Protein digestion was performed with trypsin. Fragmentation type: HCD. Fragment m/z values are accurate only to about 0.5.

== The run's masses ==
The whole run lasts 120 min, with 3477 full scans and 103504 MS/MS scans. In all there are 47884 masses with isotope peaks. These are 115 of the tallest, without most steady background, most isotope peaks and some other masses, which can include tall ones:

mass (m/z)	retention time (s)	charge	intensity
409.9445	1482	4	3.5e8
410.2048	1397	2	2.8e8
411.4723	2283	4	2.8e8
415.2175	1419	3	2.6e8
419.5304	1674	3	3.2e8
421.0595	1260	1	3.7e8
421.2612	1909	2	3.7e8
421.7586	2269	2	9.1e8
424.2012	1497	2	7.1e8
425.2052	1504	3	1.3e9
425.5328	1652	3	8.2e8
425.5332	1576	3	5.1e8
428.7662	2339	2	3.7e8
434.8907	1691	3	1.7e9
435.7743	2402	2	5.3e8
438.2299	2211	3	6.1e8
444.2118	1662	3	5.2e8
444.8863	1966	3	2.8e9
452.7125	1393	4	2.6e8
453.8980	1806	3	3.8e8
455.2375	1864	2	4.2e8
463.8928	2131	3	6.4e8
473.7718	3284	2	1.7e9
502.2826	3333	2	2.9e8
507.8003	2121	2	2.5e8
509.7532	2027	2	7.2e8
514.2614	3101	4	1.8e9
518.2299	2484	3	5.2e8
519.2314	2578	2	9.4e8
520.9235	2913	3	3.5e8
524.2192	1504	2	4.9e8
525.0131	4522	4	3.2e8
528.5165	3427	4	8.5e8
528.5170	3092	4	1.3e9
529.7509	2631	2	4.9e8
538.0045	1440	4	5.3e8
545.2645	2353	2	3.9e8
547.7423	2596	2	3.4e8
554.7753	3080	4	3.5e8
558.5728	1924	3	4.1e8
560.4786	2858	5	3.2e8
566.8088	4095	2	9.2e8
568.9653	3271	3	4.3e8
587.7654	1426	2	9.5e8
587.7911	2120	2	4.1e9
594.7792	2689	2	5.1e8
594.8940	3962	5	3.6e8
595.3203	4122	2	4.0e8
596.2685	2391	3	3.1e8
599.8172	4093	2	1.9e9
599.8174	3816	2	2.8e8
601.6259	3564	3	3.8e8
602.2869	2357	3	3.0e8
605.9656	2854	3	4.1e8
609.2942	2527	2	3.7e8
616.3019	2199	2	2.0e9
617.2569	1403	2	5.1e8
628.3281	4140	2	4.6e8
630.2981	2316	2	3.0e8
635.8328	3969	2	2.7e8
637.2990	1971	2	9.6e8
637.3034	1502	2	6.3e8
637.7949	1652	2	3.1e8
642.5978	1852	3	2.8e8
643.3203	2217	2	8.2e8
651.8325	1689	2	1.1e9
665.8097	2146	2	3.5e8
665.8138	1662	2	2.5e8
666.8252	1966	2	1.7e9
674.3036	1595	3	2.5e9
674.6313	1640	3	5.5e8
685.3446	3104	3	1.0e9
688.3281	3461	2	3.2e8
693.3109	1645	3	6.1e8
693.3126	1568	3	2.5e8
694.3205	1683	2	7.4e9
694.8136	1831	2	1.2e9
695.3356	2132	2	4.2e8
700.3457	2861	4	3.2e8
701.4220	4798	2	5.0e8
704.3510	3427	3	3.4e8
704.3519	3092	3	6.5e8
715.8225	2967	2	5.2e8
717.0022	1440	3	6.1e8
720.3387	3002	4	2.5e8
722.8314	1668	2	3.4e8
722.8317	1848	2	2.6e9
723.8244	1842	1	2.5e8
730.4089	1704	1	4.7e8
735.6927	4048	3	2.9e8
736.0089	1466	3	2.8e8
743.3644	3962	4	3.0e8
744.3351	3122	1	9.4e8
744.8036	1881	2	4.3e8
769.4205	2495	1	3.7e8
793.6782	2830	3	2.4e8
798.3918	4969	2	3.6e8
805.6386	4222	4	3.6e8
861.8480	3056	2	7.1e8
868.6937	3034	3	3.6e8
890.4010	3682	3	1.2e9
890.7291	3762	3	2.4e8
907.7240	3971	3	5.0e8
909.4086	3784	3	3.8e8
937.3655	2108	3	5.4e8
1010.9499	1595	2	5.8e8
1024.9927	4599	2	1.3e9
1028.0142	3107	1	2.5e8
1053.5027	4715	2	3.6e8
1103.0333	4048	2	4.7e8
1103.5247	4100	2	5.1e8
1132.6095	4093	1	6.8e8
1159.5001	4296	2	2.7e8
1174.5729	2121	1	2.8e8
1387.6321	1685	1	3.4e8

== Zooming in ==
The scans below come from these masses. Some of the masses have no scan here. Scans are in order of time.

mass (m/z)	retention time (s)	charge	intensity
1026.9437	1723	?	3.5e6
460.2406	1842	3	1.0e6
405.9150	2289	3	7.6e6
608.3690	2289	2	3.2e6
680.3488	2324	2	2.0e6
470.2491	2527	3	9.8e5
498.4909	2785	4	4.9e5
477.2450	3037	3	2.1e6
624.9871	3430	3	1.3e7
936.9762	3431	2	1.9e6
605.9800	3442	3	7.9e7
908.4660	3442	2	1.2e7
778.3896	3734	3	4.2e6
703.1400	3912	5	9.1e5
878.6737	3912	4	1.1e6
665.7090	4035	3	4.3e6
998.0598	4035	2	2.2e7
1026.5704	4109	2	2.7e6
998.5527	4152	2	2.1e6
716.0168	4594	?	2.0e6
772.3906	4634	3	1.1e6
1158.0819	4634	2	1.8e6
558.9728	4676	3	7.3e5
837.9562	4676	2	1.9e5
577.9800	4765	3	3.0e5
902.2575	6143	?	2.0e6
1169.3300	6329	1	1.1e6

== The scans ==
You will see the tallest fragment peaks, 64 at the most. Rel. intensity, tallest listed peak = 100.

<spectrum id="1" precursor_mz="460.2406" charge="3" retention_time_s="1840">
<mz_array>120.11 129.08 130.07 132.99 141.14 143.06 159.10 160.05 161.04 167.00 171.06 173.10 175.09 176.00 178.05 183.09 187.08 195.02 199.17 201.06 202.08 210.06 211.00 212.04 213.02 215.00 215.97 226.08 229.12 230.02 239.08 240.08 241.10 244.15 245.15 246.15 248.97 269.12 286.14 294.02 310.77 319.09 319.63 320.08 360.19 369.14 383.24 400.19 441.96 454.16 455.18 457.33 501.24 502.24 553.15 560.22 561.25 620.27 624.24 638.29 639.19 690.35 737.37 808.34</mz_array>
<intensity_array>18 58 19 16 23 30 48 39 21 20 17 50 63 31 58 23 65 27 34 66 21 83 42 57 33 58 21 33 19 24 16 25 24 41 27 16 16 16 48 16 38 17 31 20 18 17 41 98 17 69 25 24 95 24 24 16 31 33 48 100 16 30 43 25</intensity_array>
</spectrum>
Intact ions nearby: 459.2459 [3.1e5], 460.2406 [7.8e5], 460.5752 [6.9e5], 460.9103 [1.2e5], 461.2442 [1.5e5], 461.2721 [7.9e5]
Top hit: QEVDVAVHTPQR
ID confidence: 99%
Ions assigned:
y1	175.09
a2	230.02
b2-18	240.08
y6^2	369.14
y3	400.19
y4	501.24
y4 M+1	502.24
y10^2	561.25
y5	638.29
y5 M+1	639.19
y6	737.37
y7	808.34

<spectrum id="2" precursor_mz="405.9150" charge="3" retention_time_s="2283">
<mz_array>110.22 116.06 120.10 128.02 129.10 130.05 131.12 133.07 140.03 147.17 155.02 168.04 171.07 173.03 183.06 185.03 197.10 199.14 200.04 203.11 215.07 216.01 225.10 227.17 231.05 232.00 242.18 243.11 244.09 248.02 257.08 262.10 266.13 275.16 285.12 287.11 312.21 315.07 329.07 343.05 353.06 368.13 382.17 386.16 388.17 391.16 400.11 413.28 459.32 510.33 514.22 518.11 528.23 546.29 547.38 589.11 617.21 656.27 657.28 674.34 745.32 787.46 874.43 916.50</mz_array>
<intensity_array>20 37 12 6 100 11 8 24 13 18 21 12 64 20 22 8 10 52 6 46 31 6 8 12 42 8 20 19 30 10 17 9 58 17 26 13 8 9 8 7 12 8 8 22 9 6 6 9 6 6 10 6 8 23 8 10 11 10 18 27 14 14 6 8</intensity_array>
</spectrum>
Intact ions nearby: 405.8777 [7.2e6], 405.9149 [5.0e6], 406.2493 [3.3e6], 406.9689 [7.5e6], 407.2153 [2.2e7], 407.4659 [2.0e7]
Top hit: VVTELQSALKK
ID confidence: 99%
Ions assigned:
y1-18	129.10
y1	147.17
a2	171.07
y5^3	183.06
b2	199.14
b4^2	215.07
y2	275.16
y3	388.17
prec-18^3	400.11
y4	459.32
y5-18	528.23
y5	546.29
y5 M+1	547.38
y6	674.34
y7	787.46
y8	916.50

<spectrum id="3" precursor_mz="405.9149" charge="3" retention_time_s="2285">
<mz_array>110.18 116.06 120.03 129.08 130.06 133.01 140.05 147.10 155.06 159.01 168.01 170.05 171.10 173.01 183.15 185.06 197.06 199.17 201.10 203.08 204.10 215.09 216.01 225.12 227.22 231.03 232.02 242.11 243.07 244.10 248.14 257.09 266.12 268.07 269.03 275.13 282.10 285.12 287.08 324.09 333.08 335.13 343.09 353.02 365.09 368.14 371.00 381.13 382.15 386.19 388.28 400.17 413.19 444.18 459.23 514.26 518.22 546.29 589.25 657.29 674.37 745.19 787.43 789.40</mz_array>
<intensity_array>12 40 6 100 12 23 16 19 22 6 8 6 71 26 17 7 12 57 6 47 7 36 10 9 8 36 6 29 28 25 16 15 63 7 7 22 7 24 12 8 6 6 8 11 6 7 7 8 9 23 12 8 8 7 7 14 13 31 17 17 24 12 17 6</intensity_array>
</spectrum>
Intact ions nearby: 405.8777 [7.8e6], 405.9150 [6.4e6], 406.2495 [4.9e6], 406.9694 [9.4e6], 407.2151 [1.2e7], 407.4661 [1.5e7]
The same precursor as scan 2 and at about the same time. Shared peaks include that scan's b2, b4^2, y1, y2, y3, y5, y6 and y7.
Top hit: VVTELQSALKK
ID confidence: 99%
Ions assigned:
y1-18	129.08
y1	147.10
a2	171.10
b2	199.17
b4^2	215.09
y2	275.13
b3-18	282.10
y3	388.28
y5	546.29
y6	674.37
y7	787.43

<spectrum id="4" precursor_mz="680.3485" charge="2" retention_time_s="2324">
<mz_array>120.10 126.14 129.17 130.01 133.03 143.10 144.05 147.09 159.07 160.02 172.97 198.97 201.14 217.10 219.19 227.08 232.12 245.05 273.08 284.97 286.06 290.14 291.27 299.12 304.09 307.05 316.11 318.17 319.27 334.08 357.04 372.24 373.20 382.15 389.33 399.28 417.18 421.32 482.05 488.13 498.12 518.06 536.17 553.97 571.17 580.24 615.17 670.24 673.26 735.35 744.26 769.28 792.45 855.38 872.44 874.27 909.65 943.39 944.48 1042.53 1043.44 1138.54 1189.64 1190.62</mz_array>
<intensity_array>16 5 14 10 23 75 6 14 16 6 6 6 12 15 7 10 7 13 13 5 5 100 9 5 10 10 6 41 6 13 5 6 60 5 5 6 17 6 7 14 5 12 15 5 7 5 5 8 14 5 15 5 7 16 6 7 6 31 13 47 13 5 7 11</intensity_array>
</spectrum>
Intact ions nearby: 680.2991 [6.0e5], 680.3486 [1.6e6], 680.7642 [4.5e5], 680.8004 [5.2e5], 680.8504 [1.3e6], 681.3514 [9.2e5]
Top hit: [Carbamidomethyl]-LFVAQAGGADPEK
ID confidence: 60%
Ions assigned:
immonium F	120.10
a1	143.10
y1	147.09
a2	290.14
b2	318.17
y3	373.20
a3	389.33
b3-18	399.28
b3	417.18
y4 or b4	488.13
b6-17	670.24
y7	673.26
y8	744.26
b9-17 or y9-17	855.38
y10	943.39
y10 M+1	944.48
y11	1042.53
y11 M+1	1043.44
y12	1189.64

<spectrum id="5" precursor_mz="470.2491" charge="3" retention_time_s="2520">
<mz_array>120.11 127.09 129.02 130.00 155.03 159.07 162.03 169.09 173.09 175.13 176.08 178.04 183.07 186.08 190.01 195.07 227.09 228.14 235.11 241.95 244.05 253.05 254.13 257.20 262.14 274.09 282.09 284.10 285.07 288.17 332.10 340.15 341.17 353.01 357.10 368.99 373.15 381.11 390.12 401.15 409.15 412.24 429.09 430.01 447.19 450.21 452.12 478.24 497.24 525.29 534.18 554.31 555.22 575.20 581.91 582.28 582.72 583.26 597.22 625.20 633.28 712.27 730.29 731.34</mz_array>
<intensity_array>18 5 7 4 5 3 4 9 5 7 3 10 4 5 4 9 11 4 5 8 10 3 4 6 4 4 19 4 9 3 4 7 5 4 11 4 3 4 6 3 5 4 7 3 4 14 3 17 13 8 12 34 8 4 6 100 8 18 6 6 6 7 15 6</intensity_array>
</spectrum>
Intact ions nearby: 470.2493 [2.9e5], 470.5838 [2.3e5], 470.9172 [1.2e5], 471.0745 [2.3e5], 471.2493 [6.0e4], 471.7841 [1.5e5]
Top hit: SRLPAGPPVSGHFS
ID confidence: 99%
Ions assigned:
immonium F	120.11
b2-17	227.09
b2	244.05
y2	253.05
b3	357.10
y3	390.12
y4	447.19
y10^2	478.24
a5	497.24
b5	525.29
y5	534.18
a6	554.31
b6	582.28
y6	633.28
y7	730.29
y7 M+1	731.34

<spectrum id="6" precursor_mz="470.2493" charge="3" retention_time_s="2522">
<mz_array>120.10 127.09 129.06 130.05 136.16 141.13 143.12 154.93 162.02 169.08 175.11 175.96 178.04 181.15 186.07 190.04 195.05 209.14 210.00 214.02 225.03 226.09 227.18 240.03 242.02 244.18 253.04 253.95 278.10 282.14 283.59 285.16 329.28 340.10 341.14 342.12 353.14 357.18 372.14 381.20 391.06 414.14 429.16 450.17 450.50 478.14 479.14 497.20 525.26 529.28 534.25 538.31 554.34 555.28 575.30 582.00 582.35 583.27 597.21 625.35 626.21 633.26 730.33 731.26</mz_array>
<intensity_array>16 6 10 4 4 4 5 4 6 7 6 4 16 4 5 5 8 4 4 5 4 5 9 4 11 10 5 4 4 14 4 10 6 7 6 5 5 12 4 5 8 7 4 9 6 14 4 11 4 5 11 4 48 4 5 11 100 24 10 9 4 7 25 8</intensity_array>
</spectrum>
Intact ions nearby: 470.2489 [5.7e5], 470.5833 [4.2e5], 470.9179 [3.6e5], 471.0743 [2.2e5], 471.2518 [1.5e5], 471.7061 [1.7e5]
Same precursor as scan 5 and at about the same time. Shared peaks include that scan's b3, b5, b6, y2, y5, y6, y7 and y10^2.
Top hit: SRLPAGPPVSGHFS
ID confidence: 99%
Ions assigned:
immonium F	120.10
b2-18	226.09
b2	244.18
y2	253.04
a3	329.28
b3	357.18
y3-18	372.14
y10^2	478.14
b5	525.26
y5	534.25
a6	554.34
b6	582.35
y6	633.26
y7	730.33
y7 M+1	731.26

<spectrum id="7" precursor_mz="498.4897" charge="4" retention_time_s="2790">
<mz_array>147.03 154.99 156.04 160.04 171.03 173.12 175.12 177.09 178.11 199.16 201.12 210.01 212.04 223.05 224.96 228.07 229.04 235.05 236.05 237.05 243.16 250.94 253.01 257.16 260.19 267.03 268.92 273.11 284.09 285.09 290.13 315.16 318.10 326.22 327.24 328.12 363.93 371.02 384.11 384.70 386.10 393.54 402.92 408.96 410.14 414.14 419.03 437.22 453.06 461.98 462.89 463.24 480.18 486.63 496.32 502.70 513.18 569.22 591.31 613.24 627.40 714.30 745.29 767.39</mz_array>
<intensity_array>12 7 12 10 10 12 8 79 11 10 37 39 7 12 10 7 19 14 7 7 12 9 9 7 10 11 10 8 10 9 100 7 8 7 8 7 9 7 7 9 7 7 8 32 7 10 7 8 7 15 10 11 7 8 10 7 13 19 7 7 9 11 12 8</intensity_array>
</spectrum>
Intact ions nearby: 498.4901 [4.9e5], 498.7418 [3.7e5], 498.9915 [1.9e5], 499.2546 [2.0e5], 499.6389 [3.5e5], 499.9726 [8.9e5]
Top hit: no reliable match

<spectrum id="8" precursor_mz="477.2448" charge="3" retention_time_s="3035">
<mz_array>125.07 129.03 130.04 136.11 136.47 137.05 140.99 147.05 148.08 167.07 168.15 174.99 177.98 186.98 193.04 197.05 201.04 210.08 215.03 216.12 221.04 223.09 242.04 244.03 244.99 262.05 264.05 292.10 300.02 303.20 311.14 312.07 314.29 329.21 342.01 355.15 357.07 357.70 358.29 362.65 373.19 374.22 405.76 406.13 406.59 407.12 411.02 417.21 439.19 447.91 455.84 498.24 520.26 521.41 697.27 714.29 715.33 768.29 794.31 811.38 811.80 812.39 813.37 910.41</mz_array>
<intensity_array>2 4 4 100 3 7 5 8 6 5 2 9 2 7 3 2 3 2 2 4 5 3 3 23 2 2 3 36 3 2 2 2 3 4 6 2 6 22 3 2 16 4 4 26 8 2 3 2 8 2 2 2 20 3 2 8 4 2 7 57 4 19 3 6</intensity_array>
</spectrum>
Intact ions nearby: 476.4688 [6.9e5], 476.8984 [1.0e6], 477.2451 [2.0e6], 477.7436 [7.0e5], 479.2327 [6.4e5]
Top hit: YGGELVPH[Carbamidomethyl]FPTR
ID confidence: 75%
Ions assigned:
immonium Y	136.11
y1	174.99
a2	193.04
b2	221.04
y3-18	355.15
y5^2	357.70
y3	373.19
y3 M+1	374.22
y6^2	406.13
y4	520.26
y4 M+1	521.41
y5-17	697.27
y5	714.29
y5 M+1	715.33
y6	811.38

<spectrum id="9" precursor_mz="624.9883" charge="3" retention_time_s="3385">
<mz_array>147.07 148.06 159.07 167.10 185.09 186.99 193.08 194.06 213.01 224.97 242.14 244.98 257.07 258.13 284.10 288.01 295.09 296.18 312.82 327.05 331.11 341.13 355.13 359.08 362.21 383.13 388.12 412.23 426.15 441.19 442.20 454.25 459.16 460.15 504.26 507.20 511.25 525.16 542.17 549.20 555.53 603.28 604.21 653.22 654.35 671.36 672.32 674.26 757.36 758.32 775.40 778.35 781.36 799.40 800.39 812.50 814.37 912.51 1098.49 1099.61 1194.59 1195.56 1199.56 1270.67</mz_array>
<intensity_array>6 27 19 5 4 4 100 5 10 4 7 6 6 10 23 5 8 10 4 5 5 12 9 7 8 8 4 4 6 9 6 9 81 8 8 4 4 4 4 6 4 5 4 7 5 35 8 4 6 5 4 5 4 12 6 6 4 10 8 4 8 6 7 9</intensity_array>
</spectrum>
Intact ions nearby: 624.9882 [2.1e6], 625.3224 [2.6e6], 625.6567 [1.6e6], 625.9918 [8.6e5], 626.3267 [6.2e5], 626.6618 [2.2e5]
Top hit: [Carbamidomethyl]-YPDAVATWLKPDPSQK
ID confidence: 70%
Ions assigned:
y1	147.07
immonium W	159.07
a1	193.08
y2-17	258.13
y3	362.21
y4-18	441.19
y4	459.16
y4 M+1	460.15
b4	504.26
b5	603.28
y6-18	653.22
y6	671.36
y6 M+1	672.32
b6	674.26
b7-18	757.36
b7	775.40
y14^2	778.35
y7-18	781.36
y7	799.40
y7 M+1	800.39
y8	912.51
y9	1098.49
y9 M+1	1099.61
y10	1199.56
y11	1270.67

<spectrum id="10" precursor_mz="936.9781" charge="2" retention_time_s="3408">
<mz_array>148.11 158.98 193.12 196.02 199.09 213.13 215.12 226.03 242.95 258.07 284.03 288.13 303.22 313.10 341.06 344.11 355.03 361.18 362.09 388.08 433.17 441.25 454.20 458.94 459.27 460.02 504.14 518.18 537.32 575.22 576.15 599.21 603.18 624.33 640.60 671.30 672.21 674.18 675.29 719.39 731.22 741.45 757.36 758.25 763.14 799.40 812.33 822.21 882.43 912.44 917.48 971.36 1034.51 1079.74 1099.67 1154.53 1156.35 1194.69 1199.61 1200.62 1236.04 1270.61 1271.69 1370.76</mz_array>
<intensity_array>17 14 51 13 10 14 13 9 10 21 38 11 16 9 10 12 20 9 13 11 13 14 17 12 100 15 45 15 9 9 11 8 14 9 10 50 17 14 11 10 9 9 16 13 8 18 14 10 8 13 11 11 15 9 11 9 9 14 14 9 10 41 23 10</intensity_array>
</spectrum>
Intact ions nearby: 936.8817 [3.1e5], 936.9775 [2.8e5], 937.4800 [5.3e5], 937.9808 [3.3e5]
Top hit: [Carbamidomethyl]-YPDAVATWLKPDPSQK
ID confidence: 75%
Ions assigned:
immonium W	158.98
a1	193.12
y2-17	258.07
y3-18	344.11
y3	362.09
b3	433.17
y4-18	441.25
y4	459.27
b4	504.14
a5	575.22
b5	603.18
y6	671.30
y6 M+1	672.21
b6	674.18
b7-18	757.36
y7	799.40
y8	912.44
y10	1199.61
y10 M+1	1200.62
y11	1270.61
y11 M+1	1271.69

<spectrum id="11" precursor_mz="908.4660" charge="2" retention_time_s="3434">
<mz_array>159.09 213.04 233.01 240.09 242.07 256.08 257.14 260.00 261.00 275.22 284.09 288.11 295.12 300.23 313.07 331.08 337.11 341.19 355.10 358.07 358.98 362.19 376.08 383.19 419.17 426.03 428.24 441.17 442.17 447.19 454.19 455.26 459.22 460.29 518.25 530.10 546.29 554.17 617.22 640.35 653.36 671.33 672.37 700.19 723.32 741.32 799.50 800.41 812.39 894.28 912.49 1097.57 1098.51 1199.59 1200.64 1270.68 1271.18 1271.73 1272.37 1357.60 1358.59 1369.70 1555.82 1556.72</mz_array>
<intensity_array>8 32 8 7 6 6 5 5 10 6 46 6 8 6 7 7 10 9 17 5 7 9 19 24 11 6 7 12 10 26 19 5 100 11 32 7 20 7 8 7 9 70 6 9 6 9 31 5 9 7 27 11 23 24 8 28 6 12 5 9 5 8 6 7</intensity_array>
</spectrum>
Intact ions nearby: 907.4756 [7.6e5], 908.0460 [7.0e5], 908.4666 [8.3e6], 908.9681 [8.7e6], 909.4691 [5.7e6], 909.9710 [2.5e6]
Top hit: YPDAVATWLKPDPSQK
ID confidence: 99%
Ions assigned:
immonium W	159.09
a2	233.01
b2	261.00
y2	275.22
b3-18	358.07
y3	362.19
b3	376.08
a4	419.17
y4-18	441.17
b4	447.19
y4	459.22
y4 M+1	460.29
a5	518.25
b5	546.29
b6	617.22
y6-18	653.36
y6	671.33
y6 M+1	672.37
b7-18	700.19
y7	799.50
y7 M+1	800.41
y8	912.49
y9	1098.51
y10	1199.59
y10 M+1	1200.64
y11	1270.68
b12	1357.60
b12 M+1	1358.59
y12	1369.70
y14	1555.82
y14 M+1	1556.72

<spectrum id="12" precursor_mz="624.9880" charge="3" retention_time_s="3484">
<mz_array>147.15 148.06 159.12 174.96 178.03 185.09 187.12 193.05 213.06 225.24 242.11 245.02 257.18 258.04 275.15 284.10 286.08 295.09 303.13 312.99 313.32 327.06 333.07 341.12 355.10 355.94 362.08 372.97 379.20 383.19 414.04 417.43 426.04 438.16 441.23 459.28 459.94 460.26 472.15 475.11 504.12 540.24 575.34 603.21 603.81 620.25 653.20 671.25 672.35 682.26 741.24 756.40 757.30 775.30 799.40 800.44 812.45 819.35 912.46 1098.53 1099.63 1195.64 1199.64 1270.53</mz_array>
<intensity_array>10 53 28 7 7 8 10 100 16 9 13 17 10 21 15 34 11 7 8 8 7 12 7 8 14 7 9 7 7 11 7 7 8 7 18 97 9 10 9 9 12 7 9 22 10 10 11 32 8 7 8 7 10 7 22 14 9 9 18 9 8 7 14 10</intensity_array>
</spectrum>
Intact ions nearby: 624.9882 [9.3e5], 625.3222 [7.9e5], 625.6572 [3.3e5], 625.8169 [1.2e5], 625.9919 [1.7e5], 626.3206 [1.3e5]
Compared with scan 11, this peptide measures about 57.02 Da heavier. The peaks in common include that scan's y3, y4, y6, y7, y8, y9, y10 and y11. Moved by the same mass: that scan's b4 to 504.12, b5 to 603.21.
Top hit: [Carbamidomethyl]-YPDAVATWLKPDPSQK
ID confidence: 70%
Ions assigned:
y1	147.15
immonium W	159.12
a1	193.05
y2-18	257.18
y2-17	258.04
y2	275.15
y3	362.08
y4-18	441.23
y4	459.28
b8-18^2	472.15
b4	504.12
b5	603.21
y6-18	653.20
y6	671.25
y6 M+1	672.35
b13^2	756.40
b7-18	757.30
b7	775.30
y7	799.40
y7 M+1	800.44
y8	912.46
y9	1098.53
y9 M+1	1099.63
y10	1199.64
y11	1270.53

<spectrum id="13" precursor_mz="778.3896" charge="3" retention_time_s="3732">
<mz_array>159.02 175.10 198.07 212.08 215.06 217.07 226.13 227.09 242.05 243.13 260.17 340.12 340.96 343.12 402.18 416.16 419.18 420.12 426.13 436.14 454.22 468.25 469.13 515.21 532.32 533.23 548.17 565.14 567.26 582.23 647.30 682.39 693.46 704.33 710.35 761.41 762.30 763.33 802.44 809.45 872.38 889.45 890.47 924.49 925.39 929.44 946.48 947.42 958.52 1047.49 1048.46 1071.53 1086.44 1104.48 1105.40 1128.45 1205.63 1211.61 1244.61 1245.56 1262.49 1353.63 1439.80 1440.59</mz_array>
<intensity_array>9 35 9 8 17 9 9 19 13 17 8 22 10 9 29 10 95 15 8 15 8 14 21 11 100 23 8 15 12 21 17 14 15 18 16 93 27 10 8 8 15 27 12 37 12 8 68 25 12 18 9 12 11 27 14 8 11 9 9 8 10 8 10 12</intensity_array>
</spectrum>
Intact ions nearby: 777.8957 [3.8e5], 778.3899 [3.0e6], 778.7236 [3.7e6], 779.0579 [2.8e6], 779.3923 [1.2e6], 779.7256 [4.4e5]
Top hit: KNPELQVDFGTGTGQGGDIPFR
ID confidence: 99%
Ions assigned:
y1	175.10
a2	215.06
b2-17	226.13
b2	243.13
b3	340.12
y3-17	402.18
y3	419.18
y3 M+1	420.12
b4	469.13
y4	532.32
y4 M+1	533.23
b5	582.23
y5	647.30
a6	682.39
y6	704.33
b6	710.35
y7	761.41
y7 M+1	762.30
b7	809.45
y8-17	872.38
y8	889.45
y8 M+1	890.47
b8	924.49
b8 M+1	925.39
y9-17	929.44
y9	946.48
y9 M+1	947.42
y10	1047.49
y10 M+1	1048.46
b9	1071.53
y11	1104.48
y11 M+1	1105.40
b10	1128.45
y12	1205.63
b11-18	1211.61
y13-18	1244.61
y13-18 M+1	1245.56
y13	1262.49

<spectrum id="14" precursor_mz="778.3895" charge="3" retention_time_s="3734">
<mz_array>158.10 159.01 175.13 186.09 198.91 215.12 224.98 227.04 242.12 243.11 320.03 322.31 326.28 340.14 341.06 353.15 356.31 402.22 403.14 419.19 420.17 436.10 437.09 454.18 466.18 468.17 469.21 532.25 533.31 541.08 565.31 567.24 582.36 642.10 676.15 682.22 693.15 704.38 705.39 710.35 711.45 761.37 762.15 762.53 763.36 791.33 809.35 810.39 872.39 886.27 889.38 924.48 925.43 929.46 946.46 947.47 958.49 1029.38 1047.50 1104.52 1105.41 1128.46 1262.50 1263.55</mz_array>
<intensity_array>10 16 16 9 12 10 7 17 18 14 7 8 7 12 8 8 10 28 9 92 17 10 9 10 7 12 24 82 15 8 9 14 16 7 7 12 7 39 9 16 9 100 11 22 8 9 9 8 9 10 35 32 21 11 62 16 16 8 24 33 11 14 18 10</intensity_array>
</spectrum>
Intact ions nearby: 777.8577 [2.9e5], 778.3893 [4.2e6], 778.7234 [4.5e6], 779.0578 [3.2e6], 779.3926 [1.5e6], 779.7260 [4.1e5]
The same precursor as scan 13 and at about the same time. The peaks in common include scan 13's y4, y6, y7, y8, y9, y10, y11 and y13.
Top hit: KNPELQVDFGTGTGQGGDIPFR
ID confidence: 99%
Ions assigned:
y1-17	158.10
y1	175.13
a2	215.12
b2-18	224.98
b3	340.14
y3-17	402.22
y3-17 M+1	403.14
y3	419.19
y3 M+1	420.17
b4	469.21
y4	532.25
y4 M+1	533.31
b5	582.36
y6	704.38
b6	710.35
b6 M+1	711.45
y7	761.37
b7-18	791.33
b7	809.35
y8-17	872.39
y8	889.38
b8	924.48
b8 M+1	925.43
y9-17	929.46
y9	946.46
y9 M+1	947.47
y10-18	1029.38
y10	1047.50
y11	1104.52
y11 M+1	1105.41
b10	1128.46
y13	1262.50
y13 M+1	1263.55

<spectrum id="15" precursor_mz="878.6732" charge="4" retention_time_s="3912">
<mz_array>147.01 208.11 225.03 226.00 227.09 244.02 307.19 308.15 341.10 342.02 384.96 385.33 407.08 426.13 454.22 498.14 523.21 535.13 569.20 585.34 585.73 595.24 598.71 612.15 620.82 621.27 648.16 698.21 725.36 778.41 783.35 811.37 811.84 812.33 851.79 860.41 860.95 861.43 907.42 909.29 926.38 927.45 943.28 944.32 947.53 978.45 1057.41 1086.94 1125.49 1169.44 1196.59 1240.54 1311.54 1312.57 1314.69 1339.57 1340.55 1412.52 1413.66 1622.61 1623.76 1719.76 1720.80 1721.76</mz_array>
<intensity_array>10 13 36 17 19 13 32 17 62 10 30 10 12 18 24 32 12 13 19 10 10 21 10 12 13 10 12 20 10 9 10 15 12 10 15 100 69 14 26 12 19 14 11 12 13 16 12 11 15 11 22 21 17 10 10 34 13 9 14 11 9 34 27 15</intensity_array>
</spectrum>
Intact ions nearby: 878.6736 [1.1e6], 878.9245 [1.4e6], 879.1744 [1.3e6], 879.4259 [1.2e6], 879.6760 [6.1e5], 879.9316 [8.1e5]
Top hit: SHC[Carbamidomethyl]IAEIDKDAVPENLPPLTADFAEDKEVC[Carbamidomethyl]K
ID confidence: 98%
Ions assigned:
y1	147.01
b2	225.03
y2	307.19
b3	384.96
y7^2	454.22
b4	498.14
y4	535.13
b5	569.20
b10^2	585.73
b11^2 or y10^2	620.82
b6	698.21
y19^3	725.36
y6	778.41
b14^2 or a7	783.35
b7	811.37
y14^2	811.84
y15^2	860.41
y7	907.42
b8	926.38
b8 M+1	927.45
y8	978.45
y19^2	1086.94
y9	1125.49
b10	1169.44
y10 or b11	1240.54
y11	1311.54
y11 M+1	1312.57
b12	1339.57
b12 M+1	1340.55
y12	1412.52
y14	1622.61
y14 M+1	1623.76
y15	1719.76
y15 M+1	1720.80

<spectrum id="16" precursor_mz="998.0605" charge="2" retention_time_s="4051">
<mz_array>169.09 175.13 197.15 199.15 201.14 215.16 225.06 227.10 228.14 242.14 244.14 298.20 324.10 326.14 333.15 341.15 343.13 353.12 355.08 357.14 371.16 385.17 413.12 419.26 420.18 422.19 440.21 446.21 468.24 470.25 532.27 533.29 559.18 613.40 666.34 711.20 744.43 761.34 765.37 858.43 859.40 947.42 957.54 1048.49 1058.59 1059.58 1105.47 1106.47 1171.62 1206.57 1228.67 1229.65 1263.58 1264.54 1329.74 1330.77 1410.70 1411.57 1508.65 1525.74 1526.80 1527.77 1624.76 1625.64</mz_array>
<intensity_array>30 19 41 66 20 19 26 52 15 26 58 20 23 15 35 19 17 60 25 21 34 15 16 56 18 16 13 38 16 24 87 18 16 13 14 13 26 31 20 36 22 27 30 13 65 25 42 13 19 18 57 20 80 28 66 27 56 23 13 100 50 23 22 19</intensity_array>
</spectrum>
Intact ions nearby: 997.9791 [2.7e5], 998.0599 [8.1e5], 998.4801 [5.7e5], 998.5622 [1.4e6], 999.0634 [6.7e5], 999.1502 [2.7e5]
Top hit: LIQDPVTGLTVNGQIIGEK
ID confidence: 99%
Ions assigned:
a2	199.15
b2	227.10
y3	333.15
b3	355.08
y4	446.21
b4	470.25
y5	559.18
b6	666.34
y7	744.43
y8	858.43
y8 M+1	859.40
y9	957.54
y10	1058.59
y10 M+1	1059.58
y11	1171.62
y12	1228.67
y12 M+1	1229.65
y13	1329.74
y13 M+1	1330.77
y15	1525.74
y15 M+1	1526.80

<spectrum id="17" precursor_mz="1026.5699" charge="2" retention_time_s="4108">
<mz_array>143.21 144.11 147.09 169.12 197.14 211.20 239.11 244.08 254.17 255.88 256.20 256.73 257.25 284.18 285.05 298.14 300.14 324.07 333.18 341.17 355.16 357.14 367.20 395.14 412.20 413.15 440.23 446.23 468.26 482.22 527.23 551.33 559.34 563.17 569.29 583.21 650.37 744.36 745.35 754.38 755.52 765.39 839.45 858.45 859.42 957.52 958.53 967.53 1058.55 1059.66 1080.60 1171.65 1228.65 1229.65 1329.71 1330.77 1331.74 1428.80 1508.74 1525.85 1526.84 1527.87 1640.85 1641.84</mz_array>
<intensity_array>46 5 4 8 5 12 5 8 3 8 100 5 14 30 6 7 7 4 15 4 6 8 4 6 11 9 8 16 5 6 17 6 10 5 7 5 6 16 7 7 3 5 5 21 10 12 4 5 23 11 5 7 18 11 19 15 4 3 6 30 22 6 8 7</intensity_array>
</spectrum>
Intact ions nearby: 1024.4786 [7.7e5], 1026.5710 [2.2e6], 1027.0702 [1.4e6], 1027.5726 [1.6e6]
Against scan 16, the neutral mass is about 57.02 Da heavier. Recurring here: that scan's y7, y8, y9, y10, y11, y12, y13 and y15. Shifted by that mass: scan 16's b2 to 284.18, b3 to 412.20, b4 to 527.23.
Top hit: [Carbamidomethyl]-LIQDPVTGLTVNGQIIGEK
ID confidence: 65%
Ions assigned:
a1	143.21
y1	147.09
a2	256.20
b2	284.18
y3	333.18
b3-17	395.14
b3	412.20
y4	446.23
b4	527.23
y5	559.34
y7	744.36
y7 M+1	745.35
y15-18^2	754.38
y8	858.45
y8 M+1	859.42
y9	957.52
y9 M+1	958.53
y10	1058.55
y10 M+1	1059.66
y11	1171.65
y12	1228.65
y12 M+1	1229.65
y13	1329.71
y13 M+1	1330.77
y14	1428.80
y15-17	1508.74
y15	1525.85
y15 M+1	1526.84
y16	1640.85
y16 M+1	1641.84

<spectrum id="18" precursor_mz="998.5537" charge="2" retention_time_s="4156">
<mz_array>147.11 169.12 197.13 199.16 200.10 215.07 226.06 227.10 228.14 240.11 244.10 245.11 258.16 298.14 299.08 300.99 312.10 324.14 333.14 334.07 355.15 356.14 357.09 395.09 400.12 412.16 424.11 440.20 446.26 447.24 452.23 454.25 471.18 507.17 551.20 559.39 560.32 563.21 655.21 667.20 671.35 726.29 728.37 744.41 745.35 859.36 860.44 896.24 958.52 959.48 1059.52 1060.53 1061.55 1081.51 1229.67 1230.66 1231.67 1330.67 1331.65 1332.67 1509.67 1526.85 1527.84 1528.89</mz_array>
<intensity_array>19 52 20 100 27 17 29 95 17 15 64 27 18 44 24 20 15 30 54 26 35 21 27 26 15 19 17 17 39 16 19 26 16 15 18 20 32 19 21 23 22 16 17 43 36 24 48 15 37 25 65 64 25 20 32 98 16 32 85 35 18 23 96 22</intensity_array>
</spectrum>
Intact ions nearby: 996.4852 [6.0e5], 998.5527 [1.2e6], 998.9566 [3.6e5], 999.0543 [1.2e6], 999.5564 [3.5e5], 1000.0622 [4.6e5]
Compared with scan 16, this peptide measures about 0.99 Da heavier. Recurring here: that scan's b2, b3, y3, y4, y5 and y7.
Top hit: LIQDPVTGLTVN[Deamidated]GQIIGEK
ID confidence: 90%
Other contenders: LIQDPVTGLTVNGQ[Deamidated]IIGEK, 5%
Same sequence; the site is what is uncertain.
Ions assigned, taking the likeliest candidate:
y1	147.11
a2	199.16
b2	227.10
y2-18	258.16
y3	333.14
b3	355.15
y4	446.26
y4 M+1	447.24
b4-18	452.23
y5	559.39
y7-18	726.29
y7	744.41
y8	859.36
y9	958.52
y9 M+1	959.48
y10	1059.52
y12	1229.67
y13	1330.67
y15	1526.85

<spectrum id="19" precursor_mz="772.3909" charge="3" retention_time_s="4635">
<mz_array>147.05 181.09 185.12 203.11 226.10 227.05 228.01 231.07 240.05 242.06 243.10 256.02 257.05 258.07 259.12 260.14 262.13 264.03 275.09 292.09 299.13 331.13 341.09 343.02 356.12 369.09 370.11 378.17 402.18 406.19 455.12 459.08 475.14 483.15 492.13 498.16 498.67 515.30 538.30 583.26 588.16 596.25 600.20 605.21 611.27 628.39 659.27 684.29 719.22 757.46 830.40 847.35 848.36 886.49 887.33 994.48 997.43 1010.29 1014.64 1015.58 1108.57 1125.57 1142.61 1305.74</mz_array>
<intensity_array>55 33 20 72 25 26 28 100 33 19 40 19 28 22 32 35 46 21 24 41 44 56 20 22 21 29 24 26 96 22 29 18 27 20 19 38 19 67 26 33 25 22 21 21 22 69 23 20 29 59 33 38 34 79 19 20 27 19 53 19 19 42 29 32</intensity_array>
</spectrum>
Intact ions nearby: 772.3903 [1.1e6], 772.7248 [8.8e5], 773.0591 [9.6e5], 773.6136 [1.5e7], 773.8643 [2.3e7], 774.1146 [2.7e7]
Top hit: TEFNLNQYYQQEELLAAIK
ID confidence: 99%
Ions assigned:
y1	147.05
a2	203.11
b2	231.07
y2-18	242.06
y2-17	243.10
y2	260.14
y3	331.13
b3	378.17
y4	402.18
b4-17	475.14
b4	492.13
y5	515.30
b5-17	588.16
b5	605.21
y6-17	611.27
y6	628.39
b6	719.22
y7	757.46
b7	847.35
y8	886.49
y8 M+1	887.33
b8	1010.29
y9	1014.64
y9 M+1	1015.58
y10	1142.61
y11	1305.74

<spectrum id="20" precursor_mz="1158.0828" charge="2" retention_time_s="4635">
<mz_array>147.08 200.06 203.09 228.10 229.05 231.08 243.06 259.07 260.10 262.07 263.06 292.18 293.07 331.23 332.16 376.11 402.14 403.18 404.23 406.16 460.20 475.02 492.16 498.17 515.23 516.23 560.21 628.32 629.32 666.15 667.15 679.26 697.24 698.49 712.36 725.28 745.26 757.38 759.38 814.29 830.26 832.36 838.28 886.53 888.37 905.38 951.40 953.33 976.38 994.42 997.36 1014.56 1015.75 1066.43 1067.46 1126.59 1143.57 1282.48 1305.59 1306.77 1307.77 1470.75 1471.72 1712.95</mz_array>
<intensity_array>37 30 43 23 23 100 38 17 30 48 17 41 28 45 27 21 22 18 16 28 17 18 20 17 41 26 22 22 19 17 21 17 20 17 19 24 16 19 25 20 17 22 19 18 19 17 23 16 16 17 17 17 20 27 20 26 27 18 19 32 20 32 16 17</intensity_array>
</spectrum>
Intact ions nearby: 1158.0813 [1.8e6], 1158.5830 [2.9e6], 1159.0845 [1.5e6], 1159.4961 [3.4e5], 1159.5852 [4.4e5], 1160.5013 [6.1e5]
The same neutral mass as scan 19, at another charge and at about the same time. Recurring here: scan 19's y3, y4, y5, y6, y7, y8, y9 and y11.
Top hit: TEFNLNQYYQQEELLAAIK
ID confidence: 99%
Ions assigned:
y1	147.08
a2	203.09
b2	231.08
y2	260.10
y3	331.23
y4	402.14
b4	492.16
y5	515.23
y6	628.32
y7	757.38
b7-17	830.26
y8	886.53
y9	1014.56
y11	1305.59

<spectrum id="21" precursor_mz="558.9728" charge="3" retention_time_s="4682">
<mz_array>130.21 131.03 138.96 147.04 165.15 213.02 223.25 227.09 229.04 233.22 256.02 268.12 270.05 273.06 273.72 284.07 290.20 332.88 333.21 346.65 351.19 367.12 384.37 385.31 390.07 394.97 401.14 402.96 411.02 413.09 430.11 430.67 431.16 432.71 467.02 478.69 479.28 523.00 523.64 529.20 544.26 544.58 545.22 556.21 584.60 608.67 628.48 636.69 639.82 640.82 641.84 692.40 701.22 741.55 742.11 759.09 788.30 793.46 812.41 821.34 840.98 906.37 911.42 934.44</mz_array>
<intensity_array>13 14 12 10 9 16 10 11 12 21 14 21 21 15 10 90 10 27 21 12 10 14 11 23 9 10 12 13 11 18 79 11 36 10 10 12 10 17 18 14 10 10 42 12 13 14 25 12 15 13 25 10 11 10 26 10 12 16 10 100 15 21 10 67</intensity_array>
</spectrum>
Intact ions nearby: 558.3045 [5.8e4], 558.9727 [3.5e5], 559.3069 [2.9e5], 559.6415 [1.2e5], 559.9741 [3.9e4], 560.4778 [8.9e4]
Top hit: LRC[Carbamidomethyl]DFEILVVPWK
ID confidence: 99%
Ions assigned:
y1	147.04
b2	270.05
b4^2	273.06
y2	333.21
b5^2	346.65
y3 or b3	430.11
y4	529.20
b4	545.22
y5	628.48
b5	692.40
y6	741.55
b6	821.34
b7	934.44

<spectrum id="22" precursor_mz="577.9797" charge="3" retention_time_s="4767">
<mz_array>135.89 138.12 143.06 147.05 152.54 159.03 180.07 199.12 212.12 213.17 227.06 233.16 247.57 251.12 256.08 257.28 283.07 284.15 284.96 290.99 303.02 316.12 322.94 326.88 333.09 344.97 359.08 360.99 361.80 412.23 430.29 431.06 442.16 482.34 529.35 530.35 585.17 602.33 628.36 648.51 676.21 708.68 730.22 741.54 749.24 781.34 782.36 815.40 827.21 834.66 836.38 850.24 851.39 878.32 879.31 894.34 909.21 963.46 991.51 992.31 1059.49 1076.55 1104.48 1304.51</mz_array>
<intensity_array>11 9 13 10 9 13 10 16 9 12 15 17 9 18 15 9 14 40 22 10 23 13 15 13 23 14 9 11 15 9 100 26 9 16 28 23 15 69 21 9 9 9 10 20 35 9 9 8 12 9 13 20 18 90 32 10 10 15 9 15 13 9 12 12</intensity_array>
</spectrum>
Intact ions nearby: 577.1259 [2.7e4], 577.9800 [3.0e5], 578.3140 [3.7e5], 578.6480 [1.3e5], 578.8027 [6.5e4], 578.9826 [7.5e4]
Compared with scan 21, this peptide measures about 57.02 Da heavier. The peaks in common include scan 21's y1, y2, y4, y5 and y6. Shifted by that mass: that scan's b5 to 749.24, b6 to 878.32, b7 to 991.51.
Top hit: [Carbamidomethyl]-LRC[Carbamidomethyl]DFEILVVPWK
ID confidence: 90%
Ions assigned:
a1	143.06
y1	147.05
immonium W	159.03
y2-17	316.12
y2	333.09
y3-18	412.23
y3	430.29
y4	529.35
b4-17	585.17
b4 or b9^2	602.33
y5	628.36
y6	741.54
b5	749.24
y12^2	781.34
b6	878.32
b6 M+1	879.31
b7	991.51
b8	1104.48

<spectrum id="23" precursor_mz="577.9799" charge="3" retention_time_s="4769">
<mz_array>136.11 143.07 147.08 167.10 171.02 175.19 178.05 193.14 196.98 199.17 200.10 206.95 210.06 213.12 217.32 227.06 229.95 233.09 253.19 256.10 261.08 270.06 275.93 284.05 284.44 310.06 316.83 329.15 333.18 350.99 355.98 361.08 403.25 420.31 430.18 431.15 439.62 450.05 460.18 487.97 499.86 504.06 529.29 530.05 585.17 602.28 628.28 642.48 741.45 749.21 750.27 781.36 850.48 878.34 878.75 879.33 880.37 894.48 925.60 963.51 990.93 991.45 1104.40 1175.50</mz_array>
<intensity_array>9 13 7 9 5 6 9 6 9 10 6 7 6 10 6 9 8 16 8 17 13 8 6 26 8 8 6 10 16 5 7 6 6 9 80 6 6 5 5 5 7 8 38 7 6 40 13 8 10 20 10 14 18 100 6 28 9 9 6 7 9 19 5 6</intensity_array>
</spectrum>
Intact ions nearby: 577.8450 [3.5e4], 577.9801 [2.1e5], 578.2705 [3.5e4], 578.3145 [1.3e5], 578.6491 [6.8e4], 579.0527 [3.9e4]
The same precursor as scan 22 and at about the same time. Recurring here: scan 22's b8, y1, y2, y3, y4, y5, y6 and y12^2.
Top hit: [Carbamidomethyl]-LRC[Carbamidomethyl]DFEILVVPWK
ID confidence: 70%
Ions assigned:
a1	143.07
y1	147.08
y2^2	167.10
b1	171.02
y2	333.18
y3	430.18
y3 M+1	431.15
b6^2	439.62
y4	529.29
b4-17	585.17
b4 or b9^2	602.28
y5	628.28
y6	741.45
b5	749.21
b5 M+1	750.27
y12^2	781.36
b6	878.34
b7	991.45
b8	1104.40

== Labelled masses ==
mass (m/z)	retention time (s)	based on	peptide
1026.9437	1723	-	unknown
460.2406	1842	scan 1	QEVDVAVHTPQR
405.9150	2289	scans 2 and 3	VVTELQSALKK
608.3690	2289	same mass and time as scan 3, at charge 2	VVTELQSALKK
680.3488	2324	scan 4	[Carbamidomethyl]-LFVAQAGGADPEK (uncertain)
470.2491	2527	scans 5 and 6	SRLPAGPPVSGHFS
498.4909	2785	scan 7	unknown
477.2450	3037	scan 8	YGGELVPH[Carbamidomethyl]FPTR (uncertain)
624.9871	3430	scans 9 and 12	[Carbamidomethyl]-YPDAVATWLKPDPSQK (uncertain)
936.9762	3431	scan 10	[Carbamidomethyl]-YPDAVATWLKPDPSQK (uncertain)
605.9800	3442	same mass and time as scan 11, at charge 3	YPDAVATWLKPDPSQK
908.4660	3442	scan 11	YPDAVATWLKPDPSQK
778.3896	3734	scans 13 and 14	KNPELQVDFGTGTGQGGDIPFR
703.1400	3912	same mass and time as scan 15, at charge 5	SHC[Carbamidomethyl]IAEIDKDAVPENLPPLTADFAEDKEVC[Carbamidomethyl]K
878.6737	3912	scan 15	SHC[Carbamidomethyl]IAEIDKDAVPENLPPLTADFAEDKEVC[Carbamidomethyl]K
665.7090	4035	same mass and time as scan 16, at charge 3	LIQDPVTGLTVNGQIIGEK
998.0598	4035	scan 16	LIQDPVTGLTVNGQIIGEK
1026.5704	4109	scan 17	[Carbamidomethyl]-LIQDPVTGLTVNGQIIGEK (uncertain)
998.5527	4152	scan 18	LIQDPVTGLTVN[Deamidated]GQIIGEK (site uncertain)
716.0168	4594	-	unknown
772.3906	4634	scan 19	TEFNLNQYYQQEELLAAIK
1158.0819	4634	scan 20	TEFNLNQYYQQEELLAAIK
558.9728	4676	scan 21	LRC[Carbamidomethyl]DFEILVVPWK
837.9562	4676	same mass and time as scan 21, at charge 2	LRC[Carbamidomethyl]DFEILVVPWK
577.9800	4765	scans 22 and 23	[Carbamidomethyl]-LRC[Carbamidomethyl]DFEILVVPWK
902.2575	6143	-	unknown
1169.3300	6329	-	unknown